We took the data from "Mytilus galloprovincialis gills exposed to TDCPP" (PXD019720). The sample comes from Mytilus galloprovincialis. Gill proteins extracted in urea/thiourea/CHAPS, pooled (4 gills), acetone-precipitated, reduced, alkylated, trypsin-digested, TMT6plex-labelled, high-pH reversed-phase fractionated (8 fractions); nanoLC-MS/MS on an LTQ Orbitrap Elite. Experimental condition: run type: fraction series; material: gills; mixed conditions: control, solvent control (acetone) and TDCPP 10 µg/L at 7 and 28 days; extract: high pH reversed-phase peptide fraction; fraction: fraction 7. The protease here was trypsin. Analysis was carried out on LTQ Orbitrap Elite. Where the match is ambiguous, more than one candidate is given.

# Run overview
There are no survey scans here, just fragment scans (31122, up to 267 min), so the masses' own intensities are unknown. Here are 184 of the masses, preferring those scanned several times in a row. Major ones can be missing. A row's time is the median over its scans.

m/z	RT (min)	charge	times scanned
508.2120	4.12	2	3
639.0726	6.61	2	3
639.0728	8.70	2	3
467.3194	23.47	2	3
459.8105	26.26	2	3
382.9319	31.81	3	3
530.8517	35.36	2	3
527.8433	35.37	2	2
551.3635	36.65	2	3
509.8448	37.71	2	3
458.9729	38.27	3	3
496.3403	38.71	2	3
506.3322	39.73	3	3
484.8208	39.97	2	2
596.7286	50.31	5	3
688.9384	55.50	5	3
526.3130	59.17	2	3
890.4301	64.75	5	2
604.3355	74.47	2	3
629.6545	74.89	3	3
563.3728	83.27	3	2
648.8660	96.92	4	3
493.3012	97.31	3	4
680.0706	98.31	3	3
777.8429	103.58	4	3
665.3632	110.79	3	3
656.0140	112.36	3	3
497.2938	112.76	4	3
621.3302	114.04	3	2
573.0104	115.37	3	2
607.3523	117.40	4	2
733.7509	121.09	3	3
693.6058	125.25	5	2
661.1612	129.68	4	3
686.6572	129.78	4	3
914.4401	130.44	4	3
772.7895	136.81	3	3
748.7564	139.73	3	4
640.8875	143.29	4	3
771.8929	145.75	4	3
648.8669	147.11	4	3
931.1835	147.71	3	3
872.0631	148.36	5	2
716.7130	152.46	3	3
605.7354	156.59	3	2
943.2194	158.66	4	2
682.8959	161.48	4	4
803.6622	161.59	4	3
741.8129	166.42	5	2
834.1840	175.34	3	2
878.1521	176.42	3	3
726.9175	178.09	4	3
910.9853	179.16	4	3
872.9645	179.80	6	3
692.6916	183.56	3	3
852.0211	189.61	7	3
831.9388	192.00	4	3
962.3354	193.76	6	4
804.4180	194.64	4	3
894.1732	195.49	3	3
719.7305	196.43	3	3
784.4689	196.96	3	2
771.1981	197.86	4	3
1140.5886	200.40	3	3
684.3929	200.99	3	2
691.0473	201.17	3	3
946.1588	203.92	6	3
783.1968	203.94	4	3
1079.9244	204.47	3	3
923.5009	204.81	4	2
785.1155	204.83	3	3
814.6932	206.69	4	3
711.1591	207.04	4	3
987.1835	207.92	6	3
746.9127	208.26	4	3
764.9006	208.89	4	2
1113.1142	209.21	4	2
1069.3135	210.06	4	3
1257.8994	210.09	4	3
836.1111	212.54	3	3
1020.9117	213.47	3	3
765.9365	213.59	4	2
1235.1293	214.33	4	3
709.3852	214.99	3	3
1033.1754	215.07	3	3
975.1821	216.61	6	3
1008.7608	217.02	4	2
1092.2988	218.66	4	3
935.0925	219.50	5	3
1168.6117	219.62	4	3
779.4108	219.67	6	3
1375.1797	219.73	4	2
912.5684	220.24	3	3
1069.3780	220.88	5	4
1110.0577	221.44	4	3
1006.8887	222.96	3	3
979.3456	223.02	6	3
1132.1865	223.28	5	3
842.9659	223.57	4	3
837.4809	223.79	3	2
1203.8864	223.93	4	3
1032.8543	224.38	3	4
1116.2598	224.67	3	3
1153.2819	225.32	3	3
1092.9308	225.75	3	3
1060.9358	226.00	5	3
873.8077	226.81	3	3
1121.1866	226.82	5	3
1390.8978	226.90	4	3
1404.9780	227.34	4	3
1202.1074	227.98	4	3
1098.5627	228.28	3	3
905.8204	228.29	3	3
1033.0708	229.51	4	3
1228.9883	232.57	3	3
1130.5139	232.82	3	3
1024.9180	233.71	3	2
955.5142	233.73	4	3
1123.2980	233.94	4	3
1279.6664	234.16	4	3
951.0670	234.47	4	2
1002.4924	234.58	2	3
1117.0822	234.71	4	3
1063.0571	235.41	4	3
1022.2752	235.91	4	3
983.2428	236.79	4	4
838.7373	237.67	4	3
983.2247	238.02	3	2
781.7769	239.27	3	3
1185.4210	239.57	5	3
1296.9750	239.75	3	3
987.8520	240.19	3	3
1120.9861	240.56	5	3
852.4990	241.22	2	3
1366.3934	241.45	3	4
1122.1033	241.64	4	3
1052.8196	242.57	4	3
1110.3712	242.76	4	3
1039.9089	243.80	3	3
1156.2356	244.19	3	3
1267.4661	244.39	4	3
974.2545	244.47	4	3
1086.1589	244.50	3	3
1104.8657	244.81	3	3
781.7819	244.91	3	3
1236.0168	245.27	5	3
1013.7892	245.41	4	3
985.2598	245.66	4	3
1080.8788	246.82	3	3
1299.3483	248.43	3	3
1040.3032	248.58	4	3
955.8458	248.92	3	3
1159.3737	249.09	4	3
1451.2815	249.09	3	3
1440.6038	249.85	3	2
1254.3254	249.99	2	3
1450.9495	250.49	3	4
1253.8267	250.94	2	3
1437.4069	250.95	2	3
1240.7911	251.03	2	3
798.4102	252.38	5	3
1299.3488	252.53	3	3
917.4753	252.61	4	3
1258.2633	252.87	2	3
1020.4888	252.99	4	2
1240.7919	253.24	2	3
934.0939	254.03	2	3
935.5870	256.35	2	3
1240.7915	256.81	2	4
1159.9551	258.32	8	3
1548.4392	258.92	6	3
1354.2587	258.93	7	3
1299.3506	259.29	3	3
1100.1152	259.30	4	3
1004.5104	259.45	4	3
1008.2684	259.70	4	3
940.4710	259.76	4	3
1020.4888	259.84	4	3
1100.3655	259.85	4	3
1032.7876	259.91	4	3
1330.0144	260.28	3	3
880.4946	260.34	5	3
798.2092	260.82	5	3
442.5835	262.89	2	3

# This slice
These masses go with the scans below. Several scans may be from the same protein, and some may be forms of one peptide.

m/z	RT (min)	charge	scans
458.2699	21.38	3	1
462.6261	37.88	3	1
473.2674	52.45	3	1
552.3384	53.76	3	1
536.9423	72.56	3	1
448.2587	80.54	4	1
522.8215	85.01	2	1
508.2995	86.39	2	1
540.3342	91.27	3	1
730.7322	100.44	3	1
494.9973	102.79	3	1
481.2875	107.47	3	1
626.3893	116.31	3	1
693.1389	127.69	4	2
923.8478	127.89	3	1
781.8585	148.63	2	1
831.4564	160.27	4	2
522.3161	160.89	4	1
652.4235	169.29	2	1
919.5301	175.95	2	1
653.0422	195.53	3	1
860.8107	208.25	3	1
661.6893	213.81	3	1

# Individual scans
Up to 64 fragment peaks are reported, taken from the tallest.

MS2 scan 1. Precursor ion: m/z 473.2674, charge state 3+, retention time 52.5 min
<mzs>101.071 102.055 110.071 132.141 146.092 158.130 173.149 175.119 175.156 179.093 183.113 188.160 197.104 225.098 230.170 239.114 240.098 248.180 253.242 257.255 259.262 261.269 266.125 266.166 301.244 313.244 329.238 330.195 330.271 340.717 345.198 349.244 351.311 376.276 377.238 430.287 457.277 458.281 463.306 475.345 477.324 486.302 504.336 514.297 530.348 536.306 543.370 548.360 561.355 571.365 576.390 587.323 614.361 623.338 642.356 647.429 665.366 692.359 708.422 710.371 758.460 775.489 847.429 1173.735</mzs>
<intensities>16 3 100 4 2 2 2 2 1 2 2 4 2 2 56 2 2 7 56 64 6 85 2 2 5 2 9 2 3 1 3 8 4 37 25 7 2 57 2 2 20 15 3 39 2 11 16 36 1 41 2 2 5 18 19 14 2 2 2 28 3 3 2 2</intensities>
Marked peaks:
y1 +K[TMT6plex]	376.276
y2 +C[Carbamidomethyl]	536.306
y3 +S	623.338
y4 +S	710.371
y5 +H	847.429
b1 +[TMT6plex]-V	329.238
b2 +E	458.281
b3 +L	571.365
b4 +H	708.422
y4-H2O	692.359
a1	301.244
a2	430.287
a3	543.370
imm. E	102.055
imm. H	110.071
intact tag	230.170
Sequence: [TMT6plex]-VELHSSC[Carbamidomethyl]K[TMT6plex]
Chance of being right: 0.99
Not ruled out: none
From: Transcription elongation factor SPT5 (MGAL_10B093014, A0A8B6DXZ5)
Looks chimeric with: [TMT6plex]-FHQQVATK[TMT6plex] (3+, m/z 472.95): y2 477.324, b2 514.297, y3 548.360, b3 642.356, y4 647.429, y5 775.489

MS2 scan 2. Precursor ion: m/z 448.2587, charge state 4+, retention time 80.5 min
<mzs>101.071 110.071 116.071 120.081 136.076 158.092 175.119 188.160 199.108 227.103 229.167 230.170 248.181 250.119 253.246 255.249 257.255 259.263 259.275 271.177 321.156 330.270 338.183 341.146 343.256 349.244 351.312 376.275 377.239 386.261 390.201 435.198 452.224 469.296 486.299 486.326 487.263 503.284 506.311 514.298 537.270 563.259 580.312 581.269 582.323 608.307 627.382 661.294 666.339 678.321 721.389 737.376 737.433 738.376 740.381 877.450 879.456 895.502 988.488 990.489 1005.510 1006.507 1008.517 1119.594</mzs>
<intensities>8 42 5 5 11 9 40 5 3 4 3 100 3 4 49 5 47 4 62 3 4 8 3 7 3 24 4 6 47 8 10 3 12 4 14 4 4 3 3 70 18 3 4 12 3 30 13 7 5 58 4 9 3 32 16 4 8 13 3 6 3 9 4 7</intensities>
Marked peaks:
y1 +R	175.119
y2 +Y	338.183
y3 +N	452.224
y4 +E	581.269
y5 +P	678.321
y7++ +QK[TMT6plex]	582.323
b1 +[TMT6plex]-F	377.239
b2 +H	514.298
b3 +L	627.382
y1-NH3	158.092
y2-NH3	321.156
y3-NH3	435.198
y4-H2O	563.259
y5-NH3	661.294
b4-H2O	737.433
a1	349.244
a2	486.299
int(PE-CO)	199.108
int(PE)	227.103
int(PEN)	341.146
int(QK[TMT6plex])	486.326
imm. Q	101.071
imm. H	110.071
imm. F	120.081
imm. Y	136.076
intact tag	230.170
Sequence: [TMT6plex]-FHLQK[TMT6plex]PENYR
Chance of being right: 0.99
Not ruled out: none
From: Uncharacterized protein (MGAL_10B086313, A0A8B6H7L9)

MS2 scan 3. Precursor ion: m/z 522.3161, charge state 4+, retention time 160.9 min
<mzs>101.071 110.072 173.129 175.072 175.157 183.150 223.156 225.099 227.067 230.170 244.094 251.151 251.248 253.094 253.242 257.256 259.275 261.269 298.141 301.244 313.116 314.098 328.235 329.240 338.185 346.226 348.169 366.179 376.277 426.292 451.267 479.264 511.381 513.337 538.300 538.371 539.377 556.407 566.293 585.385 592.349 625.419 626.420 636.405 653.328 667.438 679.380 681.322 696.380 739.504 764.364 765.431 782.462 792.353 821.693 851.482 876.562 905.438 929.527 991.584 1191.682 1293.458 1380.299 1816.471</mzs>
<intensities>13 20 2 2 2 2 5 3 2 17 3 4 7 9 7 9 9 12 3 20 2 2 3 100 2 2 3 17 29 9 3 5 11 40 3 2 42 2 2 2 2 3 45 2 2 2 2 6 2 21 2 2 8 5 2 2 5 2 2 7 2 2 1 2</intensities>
Marked peaks:
y1 +K[TMT6plex]	376.277
y2 +H	513.337
y3 +L	626.420
y4 +I	739.504
y5 +H	876.562
y6 +D	991.584
b1 +[TMT6plex]-V	329.240
b2 +P	426.292
b3 +L	539.377
b4 +Q	667.438
b5 +D	782.462
b5-NH3	765.431
b6-H2O	851.482
a1	301.244
a3	511.381
int(HI-CO)	223.156
int(DH-CO)	225.099
int(QD)	244.094
int(HI)	251.151
int(DH)	253.094
int(LDH)	366.179
int(LLDH)	479.264
imm. Q	101.071
imm. H	110.072
intact tag	230.170
Sequence: [TMT6plex]-VPLQDSLLDHILHK[TMT6plex]
Chance of being right: 0.99
Not ruled out: none
From: DUF5580 domain-containing protein (MGAL_10B053419, A0A8B6D7Z3)

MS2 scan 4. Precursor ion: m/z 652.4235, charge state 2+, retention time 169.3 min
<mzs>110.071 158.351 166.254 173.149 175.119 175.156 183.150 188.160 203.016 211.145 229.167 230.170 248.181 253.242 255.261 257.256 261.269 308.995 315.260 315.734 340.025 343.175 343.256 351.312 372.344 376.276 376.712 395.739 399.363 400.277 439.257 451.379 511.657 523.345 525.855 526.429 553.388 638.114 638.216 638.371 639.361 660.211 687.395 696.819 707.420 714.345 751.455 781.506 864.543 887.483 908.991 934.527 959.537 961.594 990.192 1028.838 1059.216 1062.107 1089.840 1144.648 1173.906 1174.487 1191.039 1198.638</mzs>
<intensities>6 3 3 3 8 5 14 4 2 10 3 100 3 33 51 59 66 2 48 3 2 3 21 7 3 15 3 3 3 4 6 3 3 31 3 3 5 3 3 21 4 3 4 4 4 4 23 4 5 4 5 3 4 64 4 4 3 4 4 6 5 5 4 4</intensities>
Marked peaks:
y1 +K[TMT6plex]	376.276
y2 +F	523.345
y3 +D	638.371
y4 +I	751.455
y5 +I	864.543
y6 +P	961.594
b1 +[TMT6plex]-I	343.256
b3 +PI	553.388
b5 +ID	781.506
a1	315.260
int(PIID)	439.257
intact tag	230.170
Sequence: [TMT6plex]-IPIIDFK[TMT6plex]
Chance of being right: 0.99
Not ruled out: none
From: Fe2OG dioxygenase domain-containing protein (MGAL_10B028202, A0A8B6ED86)

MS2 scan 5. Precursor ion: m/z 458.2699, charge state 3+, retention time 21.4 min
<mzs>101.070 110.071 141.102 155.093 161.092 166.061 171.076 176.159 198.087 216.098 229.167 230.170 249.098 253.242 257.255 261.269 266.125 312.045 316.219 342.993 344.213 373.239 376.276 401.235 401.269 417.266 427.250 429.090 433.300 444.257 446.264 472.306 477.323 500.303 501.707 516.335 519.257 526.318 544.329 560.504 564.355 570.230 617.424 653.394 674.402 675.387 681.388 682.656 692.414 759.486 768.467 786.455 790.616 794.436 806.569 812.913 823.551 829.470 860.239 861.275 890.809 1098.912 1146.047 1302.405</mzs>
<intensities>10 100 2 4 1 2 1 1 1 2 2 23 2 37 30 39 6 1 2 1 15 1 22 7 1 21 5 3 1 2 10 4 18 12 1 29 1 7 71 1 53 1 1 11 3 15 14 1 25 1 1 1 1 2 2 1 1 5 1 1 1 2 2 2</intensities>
Marked peaks:
y1 +K[TMT6plex]	376.276
y2 +T	477.323
y3 +S	564.355
y4 +Q	692.414
y5 +H	829.470
b1 +[TMT6plex]-N	344.213
b3 +TV	544.329
b4 +H	681.388
y4-H2O	674.402
y4-NH3	675.387
b2-H2O	427.250
b3-H2O	526.318
a1	316.219
a2	417.266
a3	516.335
a4	653.394
int(QS-H2O)	198.087
int(QS)	216.098
int(HQ)	266.125
imm. Q	101.070
imm. H	110.071
intact tag	230.170
Sequence: [TMT6plex]-NTVHQSTK[TMT6plex]
Chance of being right: 0.99
Not ruled out: none
From: A-kinase anchor protein 2 C-terminal domain-containing protein (MGAL_10B064131, A0A8B6H5M6)

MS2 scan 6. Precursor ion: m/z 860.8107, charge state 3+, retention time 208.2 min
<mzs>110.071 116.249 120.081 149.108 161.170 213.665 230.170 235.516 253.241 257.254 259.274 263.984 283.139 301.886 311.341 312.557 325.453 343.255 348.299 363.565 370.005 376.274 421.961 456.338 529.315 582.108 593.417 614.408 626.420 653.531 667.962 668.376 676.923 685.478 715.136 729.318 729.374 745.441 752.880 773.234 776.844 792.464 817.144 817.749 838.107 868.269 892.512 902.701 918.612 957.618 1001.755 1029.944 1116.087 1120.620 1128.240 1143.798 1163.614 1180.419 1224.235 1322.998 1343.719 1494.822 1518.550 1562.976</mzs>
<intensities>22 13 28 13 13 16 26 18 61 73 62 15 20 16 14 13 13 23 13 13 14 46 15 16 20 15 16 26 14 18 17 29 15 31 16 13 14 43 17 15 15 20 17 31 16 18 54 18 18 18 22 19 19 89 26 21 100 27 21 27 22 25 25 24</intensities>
Marked peaks:
y1 +K[TMT6plex]	376.274
y3 +YE	668.376
y8	1163.614
b1 +[TMT6plex]-L	343.255
b2 +I	456.338
b4 +AS	614.408
b5 +M	745.441
b6 +F	892.512
b8 +ID	1120.620
int(PGQ)	283.139
imm. F	120.081
intact tag	230.170
Sequence: [TMT6plex]-LIASMFIDPSIPGQVNYEK[TMT6plex]
Chance of being right: 0.99
Not ruled out: none
From: DUF5580 domain-containing protein (MGAL_10B053419, A0A8B6D7Z3)

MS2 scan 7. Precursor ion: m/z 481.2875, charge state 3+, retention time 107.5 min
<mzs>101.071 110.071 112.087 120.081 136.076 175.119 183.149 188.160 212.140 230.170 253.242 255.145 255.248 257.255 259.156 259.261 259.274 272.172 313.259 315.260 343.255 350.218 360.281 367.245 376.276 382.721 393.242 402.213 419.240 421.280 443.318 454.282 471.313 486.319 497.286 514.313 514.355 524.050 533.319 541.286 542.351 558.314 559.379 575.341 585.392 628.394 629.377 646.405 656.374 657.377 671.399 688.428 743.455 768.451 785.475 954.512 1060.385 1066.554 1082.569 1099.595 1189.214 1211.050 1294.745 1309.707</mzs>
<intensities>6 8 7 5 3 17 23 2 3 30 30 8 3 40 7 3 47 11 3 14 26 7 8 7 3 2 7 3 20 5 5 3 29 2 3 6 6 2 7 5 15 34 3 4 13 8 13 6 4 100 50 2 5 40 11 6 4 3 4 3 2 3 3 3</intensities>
Marked peaks:
y1 +R	175.119
y2 +P	272.172
y3 +F	419.240
y4 +R	575.341
y5 +I	688.428
y6 +P	785.475
y6++	393.242
y9 +QAD	1099.595
b1 +[TMT6plex]-L	343.255
b2 +Q	471.313
b3 +A	542.351
b4 +D	657.377
y2-NH3	255.145
y3-NH3	402.213
y4-NH3	558.314
y5-NH3	671.399
y6-NH3	768.451
y8-NH3	954.512
y9-NH3	1082.569
b2-NH3	454.282
a1	315.260
a2	443.318
a3	514.355
int(PIR)	367.245
int(PIRF)	514.313
imm. Q	101.071
imm. R-NH3	112.087
imm. F	120.081
intact tag	230.170
Sequence: [TMT6plex]-LQADPIRFPR
Chance of being right: 0.99
Not ruled out: none
From: Alpha-galactosidase (MGAL_10B021348, A0A8B6CH25)

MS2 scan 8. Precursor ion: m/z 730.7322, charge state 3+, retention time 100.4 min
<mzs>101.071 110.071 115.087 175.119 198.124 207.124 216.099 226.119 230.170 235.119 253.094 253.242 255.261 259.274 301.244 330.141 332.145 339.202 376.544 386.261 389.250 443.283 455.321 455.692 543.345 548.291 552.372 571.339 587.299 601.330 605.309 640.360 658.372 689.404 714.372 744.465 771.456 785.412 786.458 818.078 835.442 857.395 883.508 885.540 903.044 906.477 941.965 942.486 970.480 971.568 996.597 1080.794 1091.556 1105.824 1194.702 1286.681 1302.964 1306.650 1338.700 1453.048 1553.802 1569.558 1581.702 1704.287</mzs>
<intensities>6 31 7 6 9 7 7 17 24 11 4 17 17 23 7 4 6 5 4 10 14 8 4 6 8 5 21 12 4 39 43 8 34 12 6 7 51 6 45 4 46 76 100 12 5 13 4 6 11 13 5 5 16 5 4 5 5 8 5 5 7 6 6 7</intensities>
Marked peaks:
y1 +R	175.119
y3 +TL	389.250
y5 +PD	601.330
y7 +PH	835.442
y8 +A	906.477
y10 +NA	1091.556
y12 +SQ	1306.650
b2 +[TMT6plex]-VN	443.283
b3 +Q	571.339
b4 +S	658.372
b5 +L	771.456
b7 +LS	971.568
b4-H2O	640.360
a1	301.244
a3	543.345
int(NQS)	330.141
imm. Q	101.071
imm. H	110.071
intact tag	230.170
Sequence: [TMT6plex]-VNQSLLSQNAAPHPDTLR
Chance of being right: 0.99
Not ruled out: none
From: DUF5580 domain-containing protein (MGAL_10B053419, A0A8B6D7Z3)

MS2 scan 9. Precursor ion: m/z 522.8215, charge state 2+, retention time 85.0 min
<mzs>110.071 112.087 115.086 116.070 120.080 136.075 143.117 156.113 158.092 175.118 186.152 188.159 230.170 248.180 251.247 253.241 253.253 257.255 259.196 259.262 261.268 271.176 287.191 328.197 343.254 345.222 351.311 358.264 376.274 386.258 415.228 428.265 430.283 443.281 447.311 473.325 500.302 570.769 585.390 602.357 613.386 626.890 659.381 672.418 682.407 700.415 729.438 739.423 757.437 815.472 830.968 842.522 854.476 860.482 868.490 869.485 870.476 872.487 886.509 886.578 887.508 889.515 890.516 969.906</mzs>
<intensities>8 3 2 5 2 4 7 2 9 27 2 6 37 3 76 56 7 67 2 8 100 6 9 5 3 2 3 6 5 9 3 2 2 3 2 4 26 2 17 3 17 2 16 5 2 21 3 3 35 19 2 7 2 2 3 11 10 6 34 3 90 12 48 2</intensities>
Marked peaks:
y1 +R	175.118
y3 +GL	345.222
y6 +GLS	602.357
y7 +G	659.381
b1 +[TMT6plex]-G	287.191
b2 +V	386.258
b3 +G	443.281
b4 +G	500.302
b5 +L	613.386
b6 +S	700.415
b7 +G	757.437
y1-NH3	158.092
y2-NH3	271.176
y3-NH3	328.197
y4-NH3	415.228
b6-H2O	682.407
b7-H2O	739.423
a1	259.196
a2	358.264
a5	585.390
a6	672.418
a7	729.438
imm. R-NH3	112.087
intact tag	230.170
Sequence: [TMT6plex]-GVGGLSGLR
Chance of being right: 0.99
Not ruled out: none
From: Collagen, type IV, alpha (MGAL_10B012425, A0A8B6CMT7)

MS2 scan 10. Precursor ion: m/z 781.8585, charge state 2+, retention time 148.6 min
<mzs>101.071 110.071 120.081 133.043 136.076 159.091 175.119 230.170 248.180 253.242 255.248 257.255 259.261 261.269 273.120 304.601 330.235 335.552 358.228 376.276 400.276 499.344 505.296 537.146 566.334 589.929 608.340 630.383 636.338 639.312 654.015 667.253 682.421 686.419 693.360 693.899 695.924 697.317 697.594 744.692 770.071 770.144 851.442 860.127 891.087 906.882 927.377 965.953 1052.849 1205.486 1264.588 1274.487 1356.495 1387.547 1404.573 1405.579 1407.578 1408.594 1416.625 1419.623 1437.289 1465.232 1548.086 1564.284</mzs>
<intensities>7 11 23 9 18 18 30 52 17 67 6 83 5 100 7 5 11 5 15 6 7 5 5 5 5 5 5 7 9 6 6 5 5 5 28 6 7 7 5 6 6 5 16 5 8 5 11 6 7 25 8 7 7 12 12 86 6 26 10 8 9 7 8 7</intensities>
Marked peaks:
y1 +R	175.119
y7	927.377
y9 +FM	1205.486
b1 +[TMT6plex]-Q	358.228
b2 +F	505.296
b3 +M	636.338
b4 +G	693.360
y2-NH3	273.120
y5-NH3	667.253
a1	330.235
a3	608.340
imm. Q	101.071
imm. F	120.081
imm. C(cam)	133.043
imm. W	159.091
intact tag	230.170
Sequence: [TMT6plex]-QFMGWC[Carbamidomethyl]SFDR
Chance of being right: 0.70
Not ruled out: none
From: DUF5580 domain-containing protein (MGAL_10B053419, A0A8B6D7Z3), if the peptide is right

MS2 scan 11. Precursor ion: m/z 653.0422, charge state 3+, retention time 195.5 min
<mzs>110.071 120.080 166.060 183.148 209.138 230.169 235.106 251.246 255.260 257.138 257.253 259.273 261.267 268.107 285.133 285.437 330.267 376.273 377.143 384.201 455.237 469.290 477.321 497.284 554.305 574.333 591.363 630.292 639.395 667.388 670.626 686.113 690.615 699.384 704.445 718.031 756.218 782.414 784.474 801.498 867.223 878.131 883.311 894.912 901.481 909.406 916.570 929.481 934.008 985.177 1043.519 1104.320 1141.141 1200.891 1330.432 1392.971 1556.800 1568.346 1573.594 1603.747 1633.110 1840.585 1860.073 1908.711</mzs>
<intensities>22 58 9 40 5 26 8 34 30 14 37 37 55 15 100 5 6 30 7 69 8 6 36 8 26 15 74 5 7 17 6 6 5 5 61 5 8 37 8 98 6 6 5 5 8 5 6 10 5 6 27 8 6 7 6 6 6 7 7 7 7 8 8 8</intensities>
Marked peaks:
y1 +K[TMT6plex]	376.273
y2 +T	477.321
y3 +N	591.363
y4 +L	704.445
y5 +P	801.498
b2 +FH	285.133
b3 +V	384.201
b4 +L	497.284
b5 +G	554.305
b6 +I	667.388
b7 +D	782.414
b8 +F	929.481
b9 +N	1043.519
y3-NH3	574.333
y5-NH3	784.474
a2	257.138
a4	469.290
a6	639.395
a8	901.481
int(DFN)	377.143
imm. H	110.071
imm. F	120.080
intact tag	230.169
Sequence: FHVLGIDFNIPLNTK[TMT6plex]
Chance of being right: 0.99
Not ruled out: none
From: Transglutaminase 1 (MGAL_10B082882, A0A8B6EMR0)

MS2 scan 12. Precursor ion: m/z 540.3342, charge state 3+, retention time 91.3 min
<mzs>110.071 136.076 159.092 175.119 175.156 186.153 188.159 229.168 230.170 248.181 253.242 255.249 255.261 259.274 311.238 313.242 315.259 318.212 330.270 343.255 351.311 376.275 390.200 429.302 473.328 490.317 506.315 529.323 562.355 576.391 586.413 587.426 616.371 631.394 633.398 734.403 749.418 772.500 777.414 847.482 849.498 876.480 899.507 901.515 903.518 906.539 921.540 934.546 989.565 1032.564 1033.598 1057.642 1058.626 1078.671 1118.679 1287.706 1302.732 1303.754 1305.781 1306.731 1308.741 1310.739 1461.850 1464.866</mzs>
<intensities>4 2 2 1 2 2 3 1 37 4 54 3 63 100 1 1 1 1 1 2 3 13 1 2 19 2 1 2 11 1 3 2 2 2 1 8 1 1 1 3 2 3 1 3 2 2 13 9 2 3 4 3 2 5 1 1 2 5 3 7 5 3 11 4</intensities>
Marked peaks:
y1 +K[TMT6plex]	376.275
y2 +W	562.355
y4 +GD	734.403
y5 +I	847.482
y7 +GQ	1032.564
b1 +[TMT6plex]-K[TMT6plex]	587.426
b3 +GQ	772.500
b6 +IGD	1057.642
b6++	529.323
imm. W	159.092
intact tag	230.170
Sequence: [TMT6plex]-K[TMT6plex]GQIGDWK[TMT6plex]
Chance of being right: 0.90
Not ruled out: none
From: Sulfotransferase domain-containing protein (MGAL_10B000678, A0A8B6GSQ8)

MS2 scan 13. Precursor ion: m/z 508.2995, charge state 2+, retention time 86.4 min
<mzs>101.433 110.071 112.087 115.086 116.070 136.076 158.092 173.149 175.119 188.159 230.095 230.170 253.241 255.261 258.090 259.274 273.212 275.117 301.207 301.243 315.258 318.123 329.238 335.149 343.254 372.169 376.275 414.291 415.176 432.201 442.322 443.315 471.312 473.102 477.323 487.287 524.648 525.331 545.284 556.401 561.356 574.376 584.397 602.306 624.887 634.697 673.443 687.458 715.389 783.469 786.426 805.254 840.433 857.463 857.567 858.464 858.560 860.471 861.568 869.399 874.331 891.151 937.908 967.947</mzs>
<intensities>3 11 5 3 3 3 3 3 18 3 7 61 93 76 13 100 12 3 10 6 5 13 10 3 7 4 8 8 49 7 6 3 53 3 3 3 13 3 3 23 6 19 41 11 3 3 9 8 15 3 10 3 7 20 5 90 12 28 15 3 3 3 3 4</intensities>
Marked peaks:
y1 +R	175.119
y2 +C[Carbamidomethyl]	335.149
y3 +P	432.201
y4 +L	545.284
y5 +G	602.306
y6 +L	715.389
b1 +[TMT6plex]-A	301.207
b2 +L	414.291
b3 +G	471.312
b4 +L	584.397
y1-NH3	158.092
y2-NH3	318.123
y3-NH3	415.176
a1	273.212
a3	443.315
a4	556.401
imm. R-NH3	112.087
intact tag	230.170
Sequence: [TMT6plex]-ALGLPC[Carbamidomethyl]R
Chance of being right: 0.98
Not ruled out: none
From: Transglutaminase 1 (MGAL_10B082882, A0A8B6EMR0)

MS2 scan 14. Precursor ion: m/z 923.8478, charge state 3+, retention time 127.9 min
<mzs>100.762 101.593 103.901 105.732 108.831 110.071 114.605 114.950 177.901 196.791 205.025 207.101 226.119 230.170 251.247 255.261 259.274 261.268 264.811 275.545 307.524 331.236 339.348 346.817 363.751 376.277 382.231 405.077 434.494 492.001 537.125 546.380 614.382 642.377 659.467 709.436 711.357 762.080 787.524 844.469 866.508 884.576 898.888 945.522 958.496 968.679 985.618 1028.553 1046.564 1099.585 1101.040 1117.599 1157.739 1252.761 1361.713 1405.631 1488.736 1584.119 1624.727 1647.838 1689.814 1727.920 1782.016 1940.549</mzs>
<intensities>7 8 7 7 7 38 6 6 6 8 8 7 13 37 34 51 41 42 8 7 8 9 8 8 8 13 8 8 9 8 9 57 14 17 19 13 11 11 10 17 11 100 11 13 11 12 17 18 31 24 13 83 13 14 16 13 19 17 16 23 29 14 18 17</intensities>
Marked peaks:
y1 +K[TMT6plex]	376.277
y3 +GI	546.380
y4 +I	659.467
y5 +Q	787.524
y6 +P	884.576
y7 +T	985.618
b4	642.377
b6 +TT	844.469
b7 +T	945.522
b8 +T	1046.564
b9 +A	1117.599
b11 +PF	1361.713
b14 +ATN	1647.838
b8-H2O	1028.553
b9-H2O	1099.585
a4	614.382
int(PQ)	226.119
imm. H	110.071
intact tag	230.170
Sequence: [TMT6plex]-ANNLTTTTAPFATNHTPQIGIK[TMT6plex]
Chance of being right: 0.99
Not ruled out: none
From: DUF5580 domain-containing protein (MGAL_10B053419, A0A8B6D7Z3)

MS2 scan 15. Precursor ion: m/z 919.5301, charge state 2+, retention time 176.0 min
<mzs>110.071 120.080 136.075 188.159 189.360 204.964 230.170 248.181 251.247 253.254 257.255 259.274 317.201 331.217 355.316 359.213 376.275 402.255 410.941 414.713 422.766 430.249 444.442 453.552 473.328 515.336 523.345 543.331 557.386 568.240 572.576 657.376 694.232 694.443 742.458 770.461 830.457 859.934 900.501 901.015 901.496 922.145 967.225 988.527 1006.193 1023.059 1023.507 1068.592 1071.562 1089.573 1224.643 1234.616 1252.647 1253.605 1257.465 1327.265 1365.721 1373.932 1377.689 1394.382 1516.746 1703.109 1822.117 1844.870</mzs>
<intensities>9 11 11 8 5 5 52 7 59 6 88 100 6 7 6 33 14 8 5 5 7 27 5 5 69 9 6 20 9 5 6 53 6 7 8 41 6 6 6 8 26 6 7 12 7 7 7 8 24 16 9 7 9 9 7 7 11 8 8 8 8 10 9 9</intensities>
Marked peaks:
y1 +K[TMT6plex]	376.275
y2 +P	473.328
y7	1068.592
b1 +[TMT6plex]-E	359.213
b2 +A	430.249
b3 +L	543.331
b4 +N	657.376
b5 +L	770.461
b6 +M	901.496
b7 +S	988.527
b8 +T	1089.573
b9 +Y	1252.647
b10 +L	1365.721
b8-H2O	1071.562
b9-H2O	1234.616
a1	331.217
a2	402.255
a3	515.336
a5	742.458
a9	1224.643
imm. Y	136.075
intact tag	230.170
Sequence: [TMT6plex]-EALNLMSTYLPK[TMT6plex]
Chance of being right: 0.99
Not ruled out: none
From: 26S proteasome regulatory subunit N2 (MGAL_10B036886, A0A8B6FQD5)

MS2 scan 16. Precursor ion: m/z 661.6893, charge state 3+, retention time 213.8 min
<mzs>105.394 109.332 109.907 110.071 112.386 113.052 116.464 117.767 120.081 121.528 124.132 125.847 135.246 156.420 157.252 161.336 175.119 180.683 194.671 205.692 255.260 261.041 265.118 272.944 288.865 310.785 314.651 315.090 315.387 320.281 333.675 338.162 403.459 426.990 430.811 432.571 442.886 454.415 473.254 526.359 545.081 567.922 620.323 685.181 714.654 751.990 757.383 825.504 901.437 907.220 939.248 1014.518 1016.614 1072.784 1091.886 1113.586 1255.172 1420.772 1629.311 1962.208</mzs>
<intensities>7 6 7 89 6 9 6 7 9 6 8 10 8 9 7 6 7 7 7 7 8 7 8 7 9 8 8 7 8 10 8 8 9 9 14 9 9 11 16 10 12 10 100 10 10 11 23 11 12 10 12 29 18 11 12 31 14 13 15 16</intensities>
Marked peaks:
y1 +R	175.119
y7	901.437
y8 +L	1014.518
y9 +V	1113.586
b3 +[TMT6plex]-GDA	473.254
b4 +F	620.323
b5 +H	757.383
imm. H	110.071
imm. F	120.081
Sequence: [TMT6plex]-GDAFHLVLEYIYTGR
Chance of being right: 0.99
Not ruled out: none
From: BTB domain-containing protein (MGAL_10B057988, A0A8B6GV78)

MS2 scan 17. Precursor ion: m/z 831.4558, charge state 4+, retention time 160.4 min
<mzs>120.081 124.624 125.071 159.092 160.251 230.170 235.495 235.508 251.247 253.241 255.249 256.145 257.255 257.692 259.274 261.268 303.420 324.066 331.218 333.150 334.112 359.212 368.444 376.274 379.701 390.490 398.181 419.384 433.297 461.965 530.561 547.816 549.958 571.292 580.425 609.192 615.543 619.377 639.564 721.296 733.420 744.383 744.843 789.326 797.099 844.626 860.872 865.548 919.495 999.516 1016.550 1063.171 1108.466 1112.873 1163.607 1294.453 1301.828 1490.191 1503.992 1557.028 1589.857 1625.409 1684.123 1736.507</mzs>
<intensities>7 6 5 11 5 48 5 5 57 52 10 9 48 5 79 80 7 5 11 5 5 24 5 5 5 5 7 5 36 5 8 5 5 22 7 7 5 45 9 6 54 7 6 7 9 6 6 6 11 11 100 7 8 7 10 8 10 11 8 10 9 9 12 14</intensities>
Marked peaks:
y1 +K[TMT6plex]	376.274
y2 +G	433.297
y3 +W	619.377
y4 +N	733.420
y5 +W	919.495
y6 +P	1016.550
y7 +F	1163.607
b1 +[TMT6plex]-E	359.212
b3 +PD	571.292
y6-NH3	999.516
a1	331.218
int(PWN)	398.181
imm. F	120.081
imm. W	159.092
intact tag	230.170
Sequence: [TMT6plex]-EPDGK[TMT6plex]PYDK[TMT6plex]NQSLFPWNWGK[TMT6plex]
Chance of being right: 0.90
Not ruled out: none
From: Transglutaminase 1 (MGAL_10B082882, A0A8B6EMR0)

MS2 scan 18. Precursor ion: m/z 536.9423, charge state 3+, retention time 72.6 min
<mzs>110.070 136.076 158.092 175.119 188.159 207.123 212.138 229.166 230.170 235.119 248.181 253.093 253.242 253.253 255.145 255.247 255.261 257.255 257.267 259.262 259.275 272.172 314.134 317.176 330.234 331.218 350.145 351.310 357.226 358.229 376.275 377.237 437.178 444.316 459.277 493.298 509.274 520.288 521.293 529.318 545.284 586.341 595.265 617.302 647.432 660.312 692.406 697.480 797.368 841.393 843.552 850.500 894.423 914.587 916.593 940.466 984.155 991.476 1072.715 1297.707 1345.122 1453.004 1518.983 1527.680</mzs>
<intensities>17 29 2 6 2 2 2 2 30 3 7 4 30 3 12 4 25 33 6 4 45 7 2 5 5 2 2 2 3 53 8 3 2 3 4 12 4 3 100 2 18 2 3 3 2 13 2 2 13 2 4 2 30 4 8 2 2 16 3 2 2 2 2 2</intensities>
Marked peaks:
y1 +R	175.119
y2 +P	272.172
y4 +SW	545.284
y5 +D	660.312
y6 +H	797.368
y7 +P	894.423
y8 +P	991.476
b1 +[TMT6plex]-Q	358.229
b2 +Y	521.293
y1-NH3	158.092
y2-NH3	255.145
a1	330.234
a2	493.298
int(PH-CO)	207.123
int(PH)	235.119
int(HD)	253.093
int(PHD)	350.145
int(PHDS)	437.178
imm. H	110.070
imm. Y	136.076
intact tag	230.170
Sequence: [TMT6plex]-QYPPPHDSWPR
Chance of being right: 0.99
Not ruled out: none
From: DUF5580 domain-containing protein (MGAL_10B053419, A0A8B6D7Z3)

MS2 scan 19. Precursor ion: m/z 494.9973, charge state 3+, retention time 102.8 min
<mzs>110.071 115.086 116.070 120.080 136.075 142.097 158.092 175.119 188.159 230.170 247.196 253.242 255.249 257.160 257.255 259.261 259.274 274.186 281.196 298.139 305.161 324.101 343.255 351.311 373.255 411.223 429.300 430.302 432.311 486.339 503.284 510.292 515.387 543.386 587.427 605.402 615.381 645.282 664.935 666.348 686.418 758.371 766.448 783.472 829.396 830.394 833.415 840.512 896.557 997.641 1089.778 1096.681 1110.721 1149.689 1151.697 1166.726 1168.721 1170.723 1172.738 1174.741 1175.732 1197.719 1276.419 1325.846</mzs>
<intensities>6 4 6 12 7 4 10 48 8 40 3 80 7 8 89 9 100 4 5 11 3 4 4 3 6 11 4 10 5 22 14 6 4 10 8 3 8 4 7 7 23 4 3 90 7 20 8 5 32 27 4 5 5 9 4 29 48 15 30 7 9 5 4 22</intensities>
Marked peaks:
y1 +R	175.119
y2 +V	274.186
y3 +V	373.255
y4 +L	486.339
y5 +E	615.381
y6 +A	686.418
y7 +P	783.472
y8 +L	896.557
b1 +[TMT6plex]-K[TMT6plex]	587.427
b5	997.641
b6 +L	1110.721
b7++ +V	605.402
y1-NH3	158.092
y2-NH3	257.160
y7-NH3	766.448
int(PAE)	298.139
int(LPAE)	411.223
int(PAELV)	510.292
intact tag	230.170
Sequence: [TMT6plex]-K[TMT6plex]LPAELVVR
Chance of being right: 0.99
Not ruled out: none
From: Transglutaminase 1 (MGAL_10B082882, A0A8B6EMR0)

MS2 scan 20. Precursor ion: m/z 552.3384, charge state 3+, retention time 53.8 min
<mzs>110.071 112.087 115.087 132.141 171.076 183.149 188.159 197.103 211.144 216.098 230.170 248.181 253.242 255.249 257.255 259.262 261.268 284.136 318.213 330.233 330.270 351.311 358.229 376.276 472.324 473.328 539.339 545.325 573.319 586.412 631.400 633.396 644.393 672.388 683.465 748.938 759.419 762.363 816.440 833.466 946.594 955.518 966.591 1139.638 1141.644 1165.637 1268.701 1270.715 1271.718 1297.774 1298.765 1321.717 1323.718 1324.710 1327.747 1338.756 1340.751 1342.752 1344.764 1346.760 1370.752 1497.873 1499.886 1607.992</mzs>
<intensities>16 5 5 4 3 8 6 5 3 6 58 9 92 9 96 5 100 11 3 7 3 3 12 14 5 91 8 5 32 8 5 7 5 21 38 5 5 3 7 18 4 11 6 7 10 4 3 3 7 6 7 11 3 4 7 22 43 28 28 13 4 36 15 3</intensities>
Marked peaks:
y1 +K[TMT6plex]	376.276
y2 +P	473.328
y3 +L	586.412
y4 +P	683.465
y10	1297.774
b1 +[TMT6plex]-Q	358.229
b3 +SQ	573.319
b4 +V	672.388
b5 +S	759.419
b6 +G	816.440
y7-NH3	966.591
b7-NH3	955.518
a1	330.233
a3	545.325
a4	644.393
imm. R-NH3	112.087
intact tag	230.170
Sequence: [TMT6plex]-QSQVSGRPLPK[TMT6plex]
Chance of being right: 0.99
Not ruled out: none
From: Uncharacterized protein (MGAL_10B086313, A0A8B6H7L9)

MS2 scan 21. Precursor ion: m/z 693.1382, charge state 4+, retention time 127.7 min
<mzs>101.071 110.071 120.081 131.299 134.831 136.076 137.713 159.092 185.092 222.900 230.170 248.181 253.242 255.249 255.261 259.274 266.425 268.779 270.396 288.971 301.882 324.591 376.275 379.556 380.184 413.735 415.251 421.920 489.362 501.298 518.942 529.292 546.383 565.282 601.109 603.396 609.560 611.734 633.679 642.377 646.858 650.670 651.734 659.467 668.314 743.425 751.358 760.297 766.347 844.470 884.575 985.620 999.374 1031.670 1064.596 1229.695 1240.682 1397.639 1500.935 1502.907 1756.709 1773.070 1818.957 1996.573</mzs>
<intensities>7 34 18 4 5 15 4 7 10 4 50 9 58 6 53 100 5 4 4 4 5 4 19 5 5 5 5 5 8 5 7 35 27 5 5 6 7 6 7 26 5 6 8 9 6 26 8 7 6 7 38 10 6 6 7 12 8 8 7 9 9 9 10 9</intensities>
The same neutral mass as scan 14, in a different charge state and at about the same time. Recurring here: scan 14's b4, b6, y1, y3, y4, y6 and y7.
Marked peaks:
y1 +K[TMT6plex]	376.275
y2 +I	489.362
y3 +G	546.383
y4 +I	659.467
y6 +PQ	884.575
y7 +T	985.620
y18++	1064.596
b2 +[TMT6plex]-AN	415.251
b3 +N	529.292
b4 +L	642.377
b5 +T	743.425
b6 +T	844.470
a3	501.298
int(PFATNH)	668.314
imm. Q	101.071
imm. H	110.071
imm. F	120.081
intact tag	230.170
Sequence: [TMT6plex]-ANNLTTTTAPFATNHTPQIGIK[TMT6plex]
Chance of being right: 0.99
Not ruled out: none
From: DUF5580 domain-containing protein (MGAL_10B053419, A0A8B6D7Z3)

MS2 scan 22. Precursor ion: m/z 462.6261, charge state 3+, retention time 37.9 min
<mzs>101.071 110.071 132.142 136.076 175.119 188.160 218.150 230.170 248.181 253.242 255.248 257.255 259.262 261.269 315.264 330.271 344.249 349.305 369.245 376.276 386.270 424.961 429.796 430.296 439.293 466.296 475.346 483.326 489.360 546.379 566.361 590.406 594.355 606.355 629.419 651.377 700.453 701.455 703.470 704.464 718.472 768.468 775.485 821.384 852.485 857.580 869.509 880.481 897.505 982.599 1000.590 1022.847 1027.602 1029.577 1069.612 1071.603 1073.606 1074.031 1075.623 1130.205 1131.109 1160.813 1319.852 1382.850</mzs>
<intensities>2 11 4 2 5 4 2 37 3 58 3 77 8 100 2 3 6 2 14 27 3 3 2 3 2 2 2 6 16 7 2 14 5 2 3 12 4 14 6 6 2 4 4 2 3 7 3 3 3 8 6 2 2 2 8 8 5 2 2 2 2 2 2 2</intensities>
Marked peaks:
y1 +K[TMT6plex]	376.276
y2 +L	489.360
y3 +T	590.406
y4 +Q	718.472
y5 +G	775.485
y7 +PQ	1000.590
b1 +[TMT6plex]-R	386.270
b2 +P	483.326
b6	897.505
y4-H2O	700.453
y7-H2O	982.599
b2-NH3	466.296
b3-NH3	594.355
b4-NH3	651.377
b6-NH3	880.481
a6	869.509
imm. Q	101.071
intact tag	230.170
Sequence: [TMT6plex]-RPQGQTLK[TMT6plex]
Chance of being right: 0.99
Not ruled out: none
From: Collagen, type IV, alpha (MGAL_10B012425, A0A8B6CMT7)

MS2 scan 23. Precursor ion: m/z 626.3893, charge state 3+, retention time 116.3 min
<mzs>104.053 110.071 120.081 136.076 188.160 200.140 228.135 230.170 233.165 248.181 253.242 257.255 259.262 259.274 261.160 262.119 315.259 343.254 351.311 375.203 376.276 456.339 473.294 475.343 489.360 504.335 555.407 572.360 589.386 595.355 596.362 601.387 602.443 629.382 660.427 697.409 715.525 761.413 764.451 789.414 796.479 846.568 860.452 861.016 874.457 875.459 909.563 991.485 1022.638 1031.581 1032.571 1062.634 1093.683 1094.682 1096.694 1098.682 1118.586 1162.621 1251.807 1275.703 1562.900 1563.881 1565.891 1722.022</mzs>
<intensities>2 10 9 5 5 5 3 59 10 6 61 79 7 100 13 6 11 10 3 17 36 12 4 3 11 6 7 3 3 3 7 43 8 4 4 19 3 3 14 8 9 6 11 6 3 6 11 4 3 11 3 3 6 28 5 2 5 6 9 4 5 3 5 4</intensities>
Marked peaks:
y1 +K[TMT6plex]	376.276
y2 +L	489.360
y3 +I	602.443
y4 +L	715.525
y5 +M	846.568
y7 +TD	1062.634
b5	1031.581
b6 +M	1162.621
b7 +L	1275.703
imm. M	104.053
intact tag	230.170
Sequence: [TMT6plex]-NNK[TMT6plex]TDMLILK[TMT6plex]
Chance of being right: 0.90
Not ruled out: none
From: 26S proteasome regulatory subunit N2 (MGAL_10B036886, A0A8B6FQD5)

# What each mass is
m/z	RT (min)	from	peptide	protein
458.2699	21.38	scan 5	[TMT6plex]-NTVHQSTK[TMT6plex]	A-kinase anchor protein 2 C-terminal domain-containing protein (A0A8B6H5M6)
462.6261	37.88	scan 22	[TMT6plex]-RPQGQTLK[TMT6plex]	Collagen, type IV, alpha (A0A8B6CMT7)
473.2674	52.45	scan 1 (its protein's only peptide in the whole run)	[TMT6plex]-VELHSSC[Carbamidomethyl]K[TMT6plex]	Transcription elongation factor SPT5 (A0A8B6DXZ5) (rests on one peptide)
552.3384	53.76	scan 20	[TMT6plex]-QSQVSGRPLPK[TMT6plex]	Uncharacterized protein (A0A8B6H7L9)
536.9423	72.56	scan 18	[TMT6plex]-QYPPPHDSWPR	DUF5580 domain-containing protein (A0A8B6D7Z3)
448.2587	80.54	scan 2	[TMT6plex]-FHLQK[TMT6plex]PENYR	Uncharacterized protein (A0A8B6H7L9)
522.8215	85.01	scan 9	[TMT6plex]-GVGGLSGLR	Collagen, type IV, alpha (A0A8B6CMT7)
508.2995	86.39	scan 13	[TMT6plex]-ALGLPC[Carbamidomethyl]R	Transglutaminase 1 (A0A8B6EMR0)
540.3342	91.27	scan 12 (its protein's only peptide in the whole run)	[TMT6plex]-K[TMT6plex]GQIGDWK[TMT6plex]	Sulfotransferase domain-containing protein (A0A8B6GSQ8) (rests on one peptide)
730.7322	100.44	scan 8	[TMT6plex]-VNQSLLSQNAAPHPDTLR	DUF5580 domain-containing protein (A0A8B6D7Z3)
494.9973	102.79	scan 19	[TMT6plex]-K[TMT6plex]LPAELVVR	Transglutaminase 1 (A0A8B6EMR0)
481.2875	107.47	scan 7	[TMT6plex]-LQADPIRFPR	Alpha-galactosidase (A0A8B6CH25)
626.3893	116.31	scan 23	[TMT6plex]-NNK[TMT6plex]TDMLILK[TMT6plex]	26S proteasome regulatory subunit N2 (A0A8B6FQD5)
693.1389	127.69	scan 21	[TMT6plex]-ANNLTTTTAPFATNHTPQIGIK[TMT6plex]	DUF5580 domain-containing protein (A0A8B6D7Z3)
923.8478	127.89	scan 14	[TMT6plex]-ANNLTTTTAPFATNHTPQIGIK[TMT6plex]	DUF5580 domain-containing protein (A0A8B6D7Z3)
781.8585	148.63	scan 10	[TMT6plex]-QFMGWC[Carbamidomethyl]SFDR (uncertain)	DUF5580 domain-containing protein (A0A8B6D7Z3), if the peptide is right
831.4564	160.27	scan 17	[TMT6plex]-EPDGK[TMT6plex]PYDK[TMT6plex]NQSLFPWNWGK[TMT6plex]	Transglutaminase 1 (A0A8B6EMR0)
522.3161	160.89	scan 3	[TMT6plex]-VPLQDSLLDHILHK[TMT6plex]	DUF5580 domain-containing protein (A0A8B6D7Z3)
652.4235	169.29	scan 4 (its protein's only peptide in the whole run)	[TMT6plex]-IPIIDFK[TMT6plex]	Fe2OG dioxygenase domain-containing protein (A0A8B6ED86) (rests on one peptide)
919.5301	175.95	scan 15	[TMT6plex]-EALNLMSTYLPK[TMT6plex]	26S proteasome regulatory subunit N2 (A0A8B6FQD5)
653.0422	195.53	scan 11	FHVLGIDFNIPLNTK[TMT6plex]	Transglutaminase 1 (A0A8B6EMR0)
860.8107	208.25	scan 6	[TMT6plex]-LIASMFIDPSIPGQVNYEK[TMT6plex]	DUF5580 domain-containing protein (A0A8B6D7Z3)
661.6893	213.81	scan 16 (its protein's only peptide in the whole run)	[TMT6plex]-GDAFHLVLEYIYTGR	BTB domain-containing protein (A0A8B6GV78) (rests on one peptide)

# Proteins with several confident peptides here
- Scans 2 and 20: 2 peptides of Uncharacterized protein (MGAL_10B086313, A0A8B6H7L9). These scans cover residues 215-224 and 1067-1077 of its 1097 residues.
- Scans 3, 6, 8, 14, 18 and 21: 5 peptides of DUF5580 domain-containing protein (MGAL_10B053419, A0A8B6D7Z3). These scans cover residues 40-61, 331-367, 471-484 and 525-535 of its 724 residues. Scan 10 may belong here too.
- Scans 9 and 22: 2 peptides of Collagen, type IV, alpha (MGAL_10B012425, A0A8B6CMT7). These scans cover residues 43-51 and 1709-1716 of its 1734 residues.
- Scans 11, 13, 17 and 19: 4 peptides of Transglutaminase 1 (MGAL_10B082882, A0A8B6EMR0). These scans cover residues 156-170, 191-199, 458-464 and 603-622 of its 880 residues.
- Scans 15 and 23: 2 peptides of 26S proteasome regulatory subunit N2 (MGAL_10B036886, A0A8B6FQD5). These scans cover residues 354-363 and 427-438 of its 517 residues.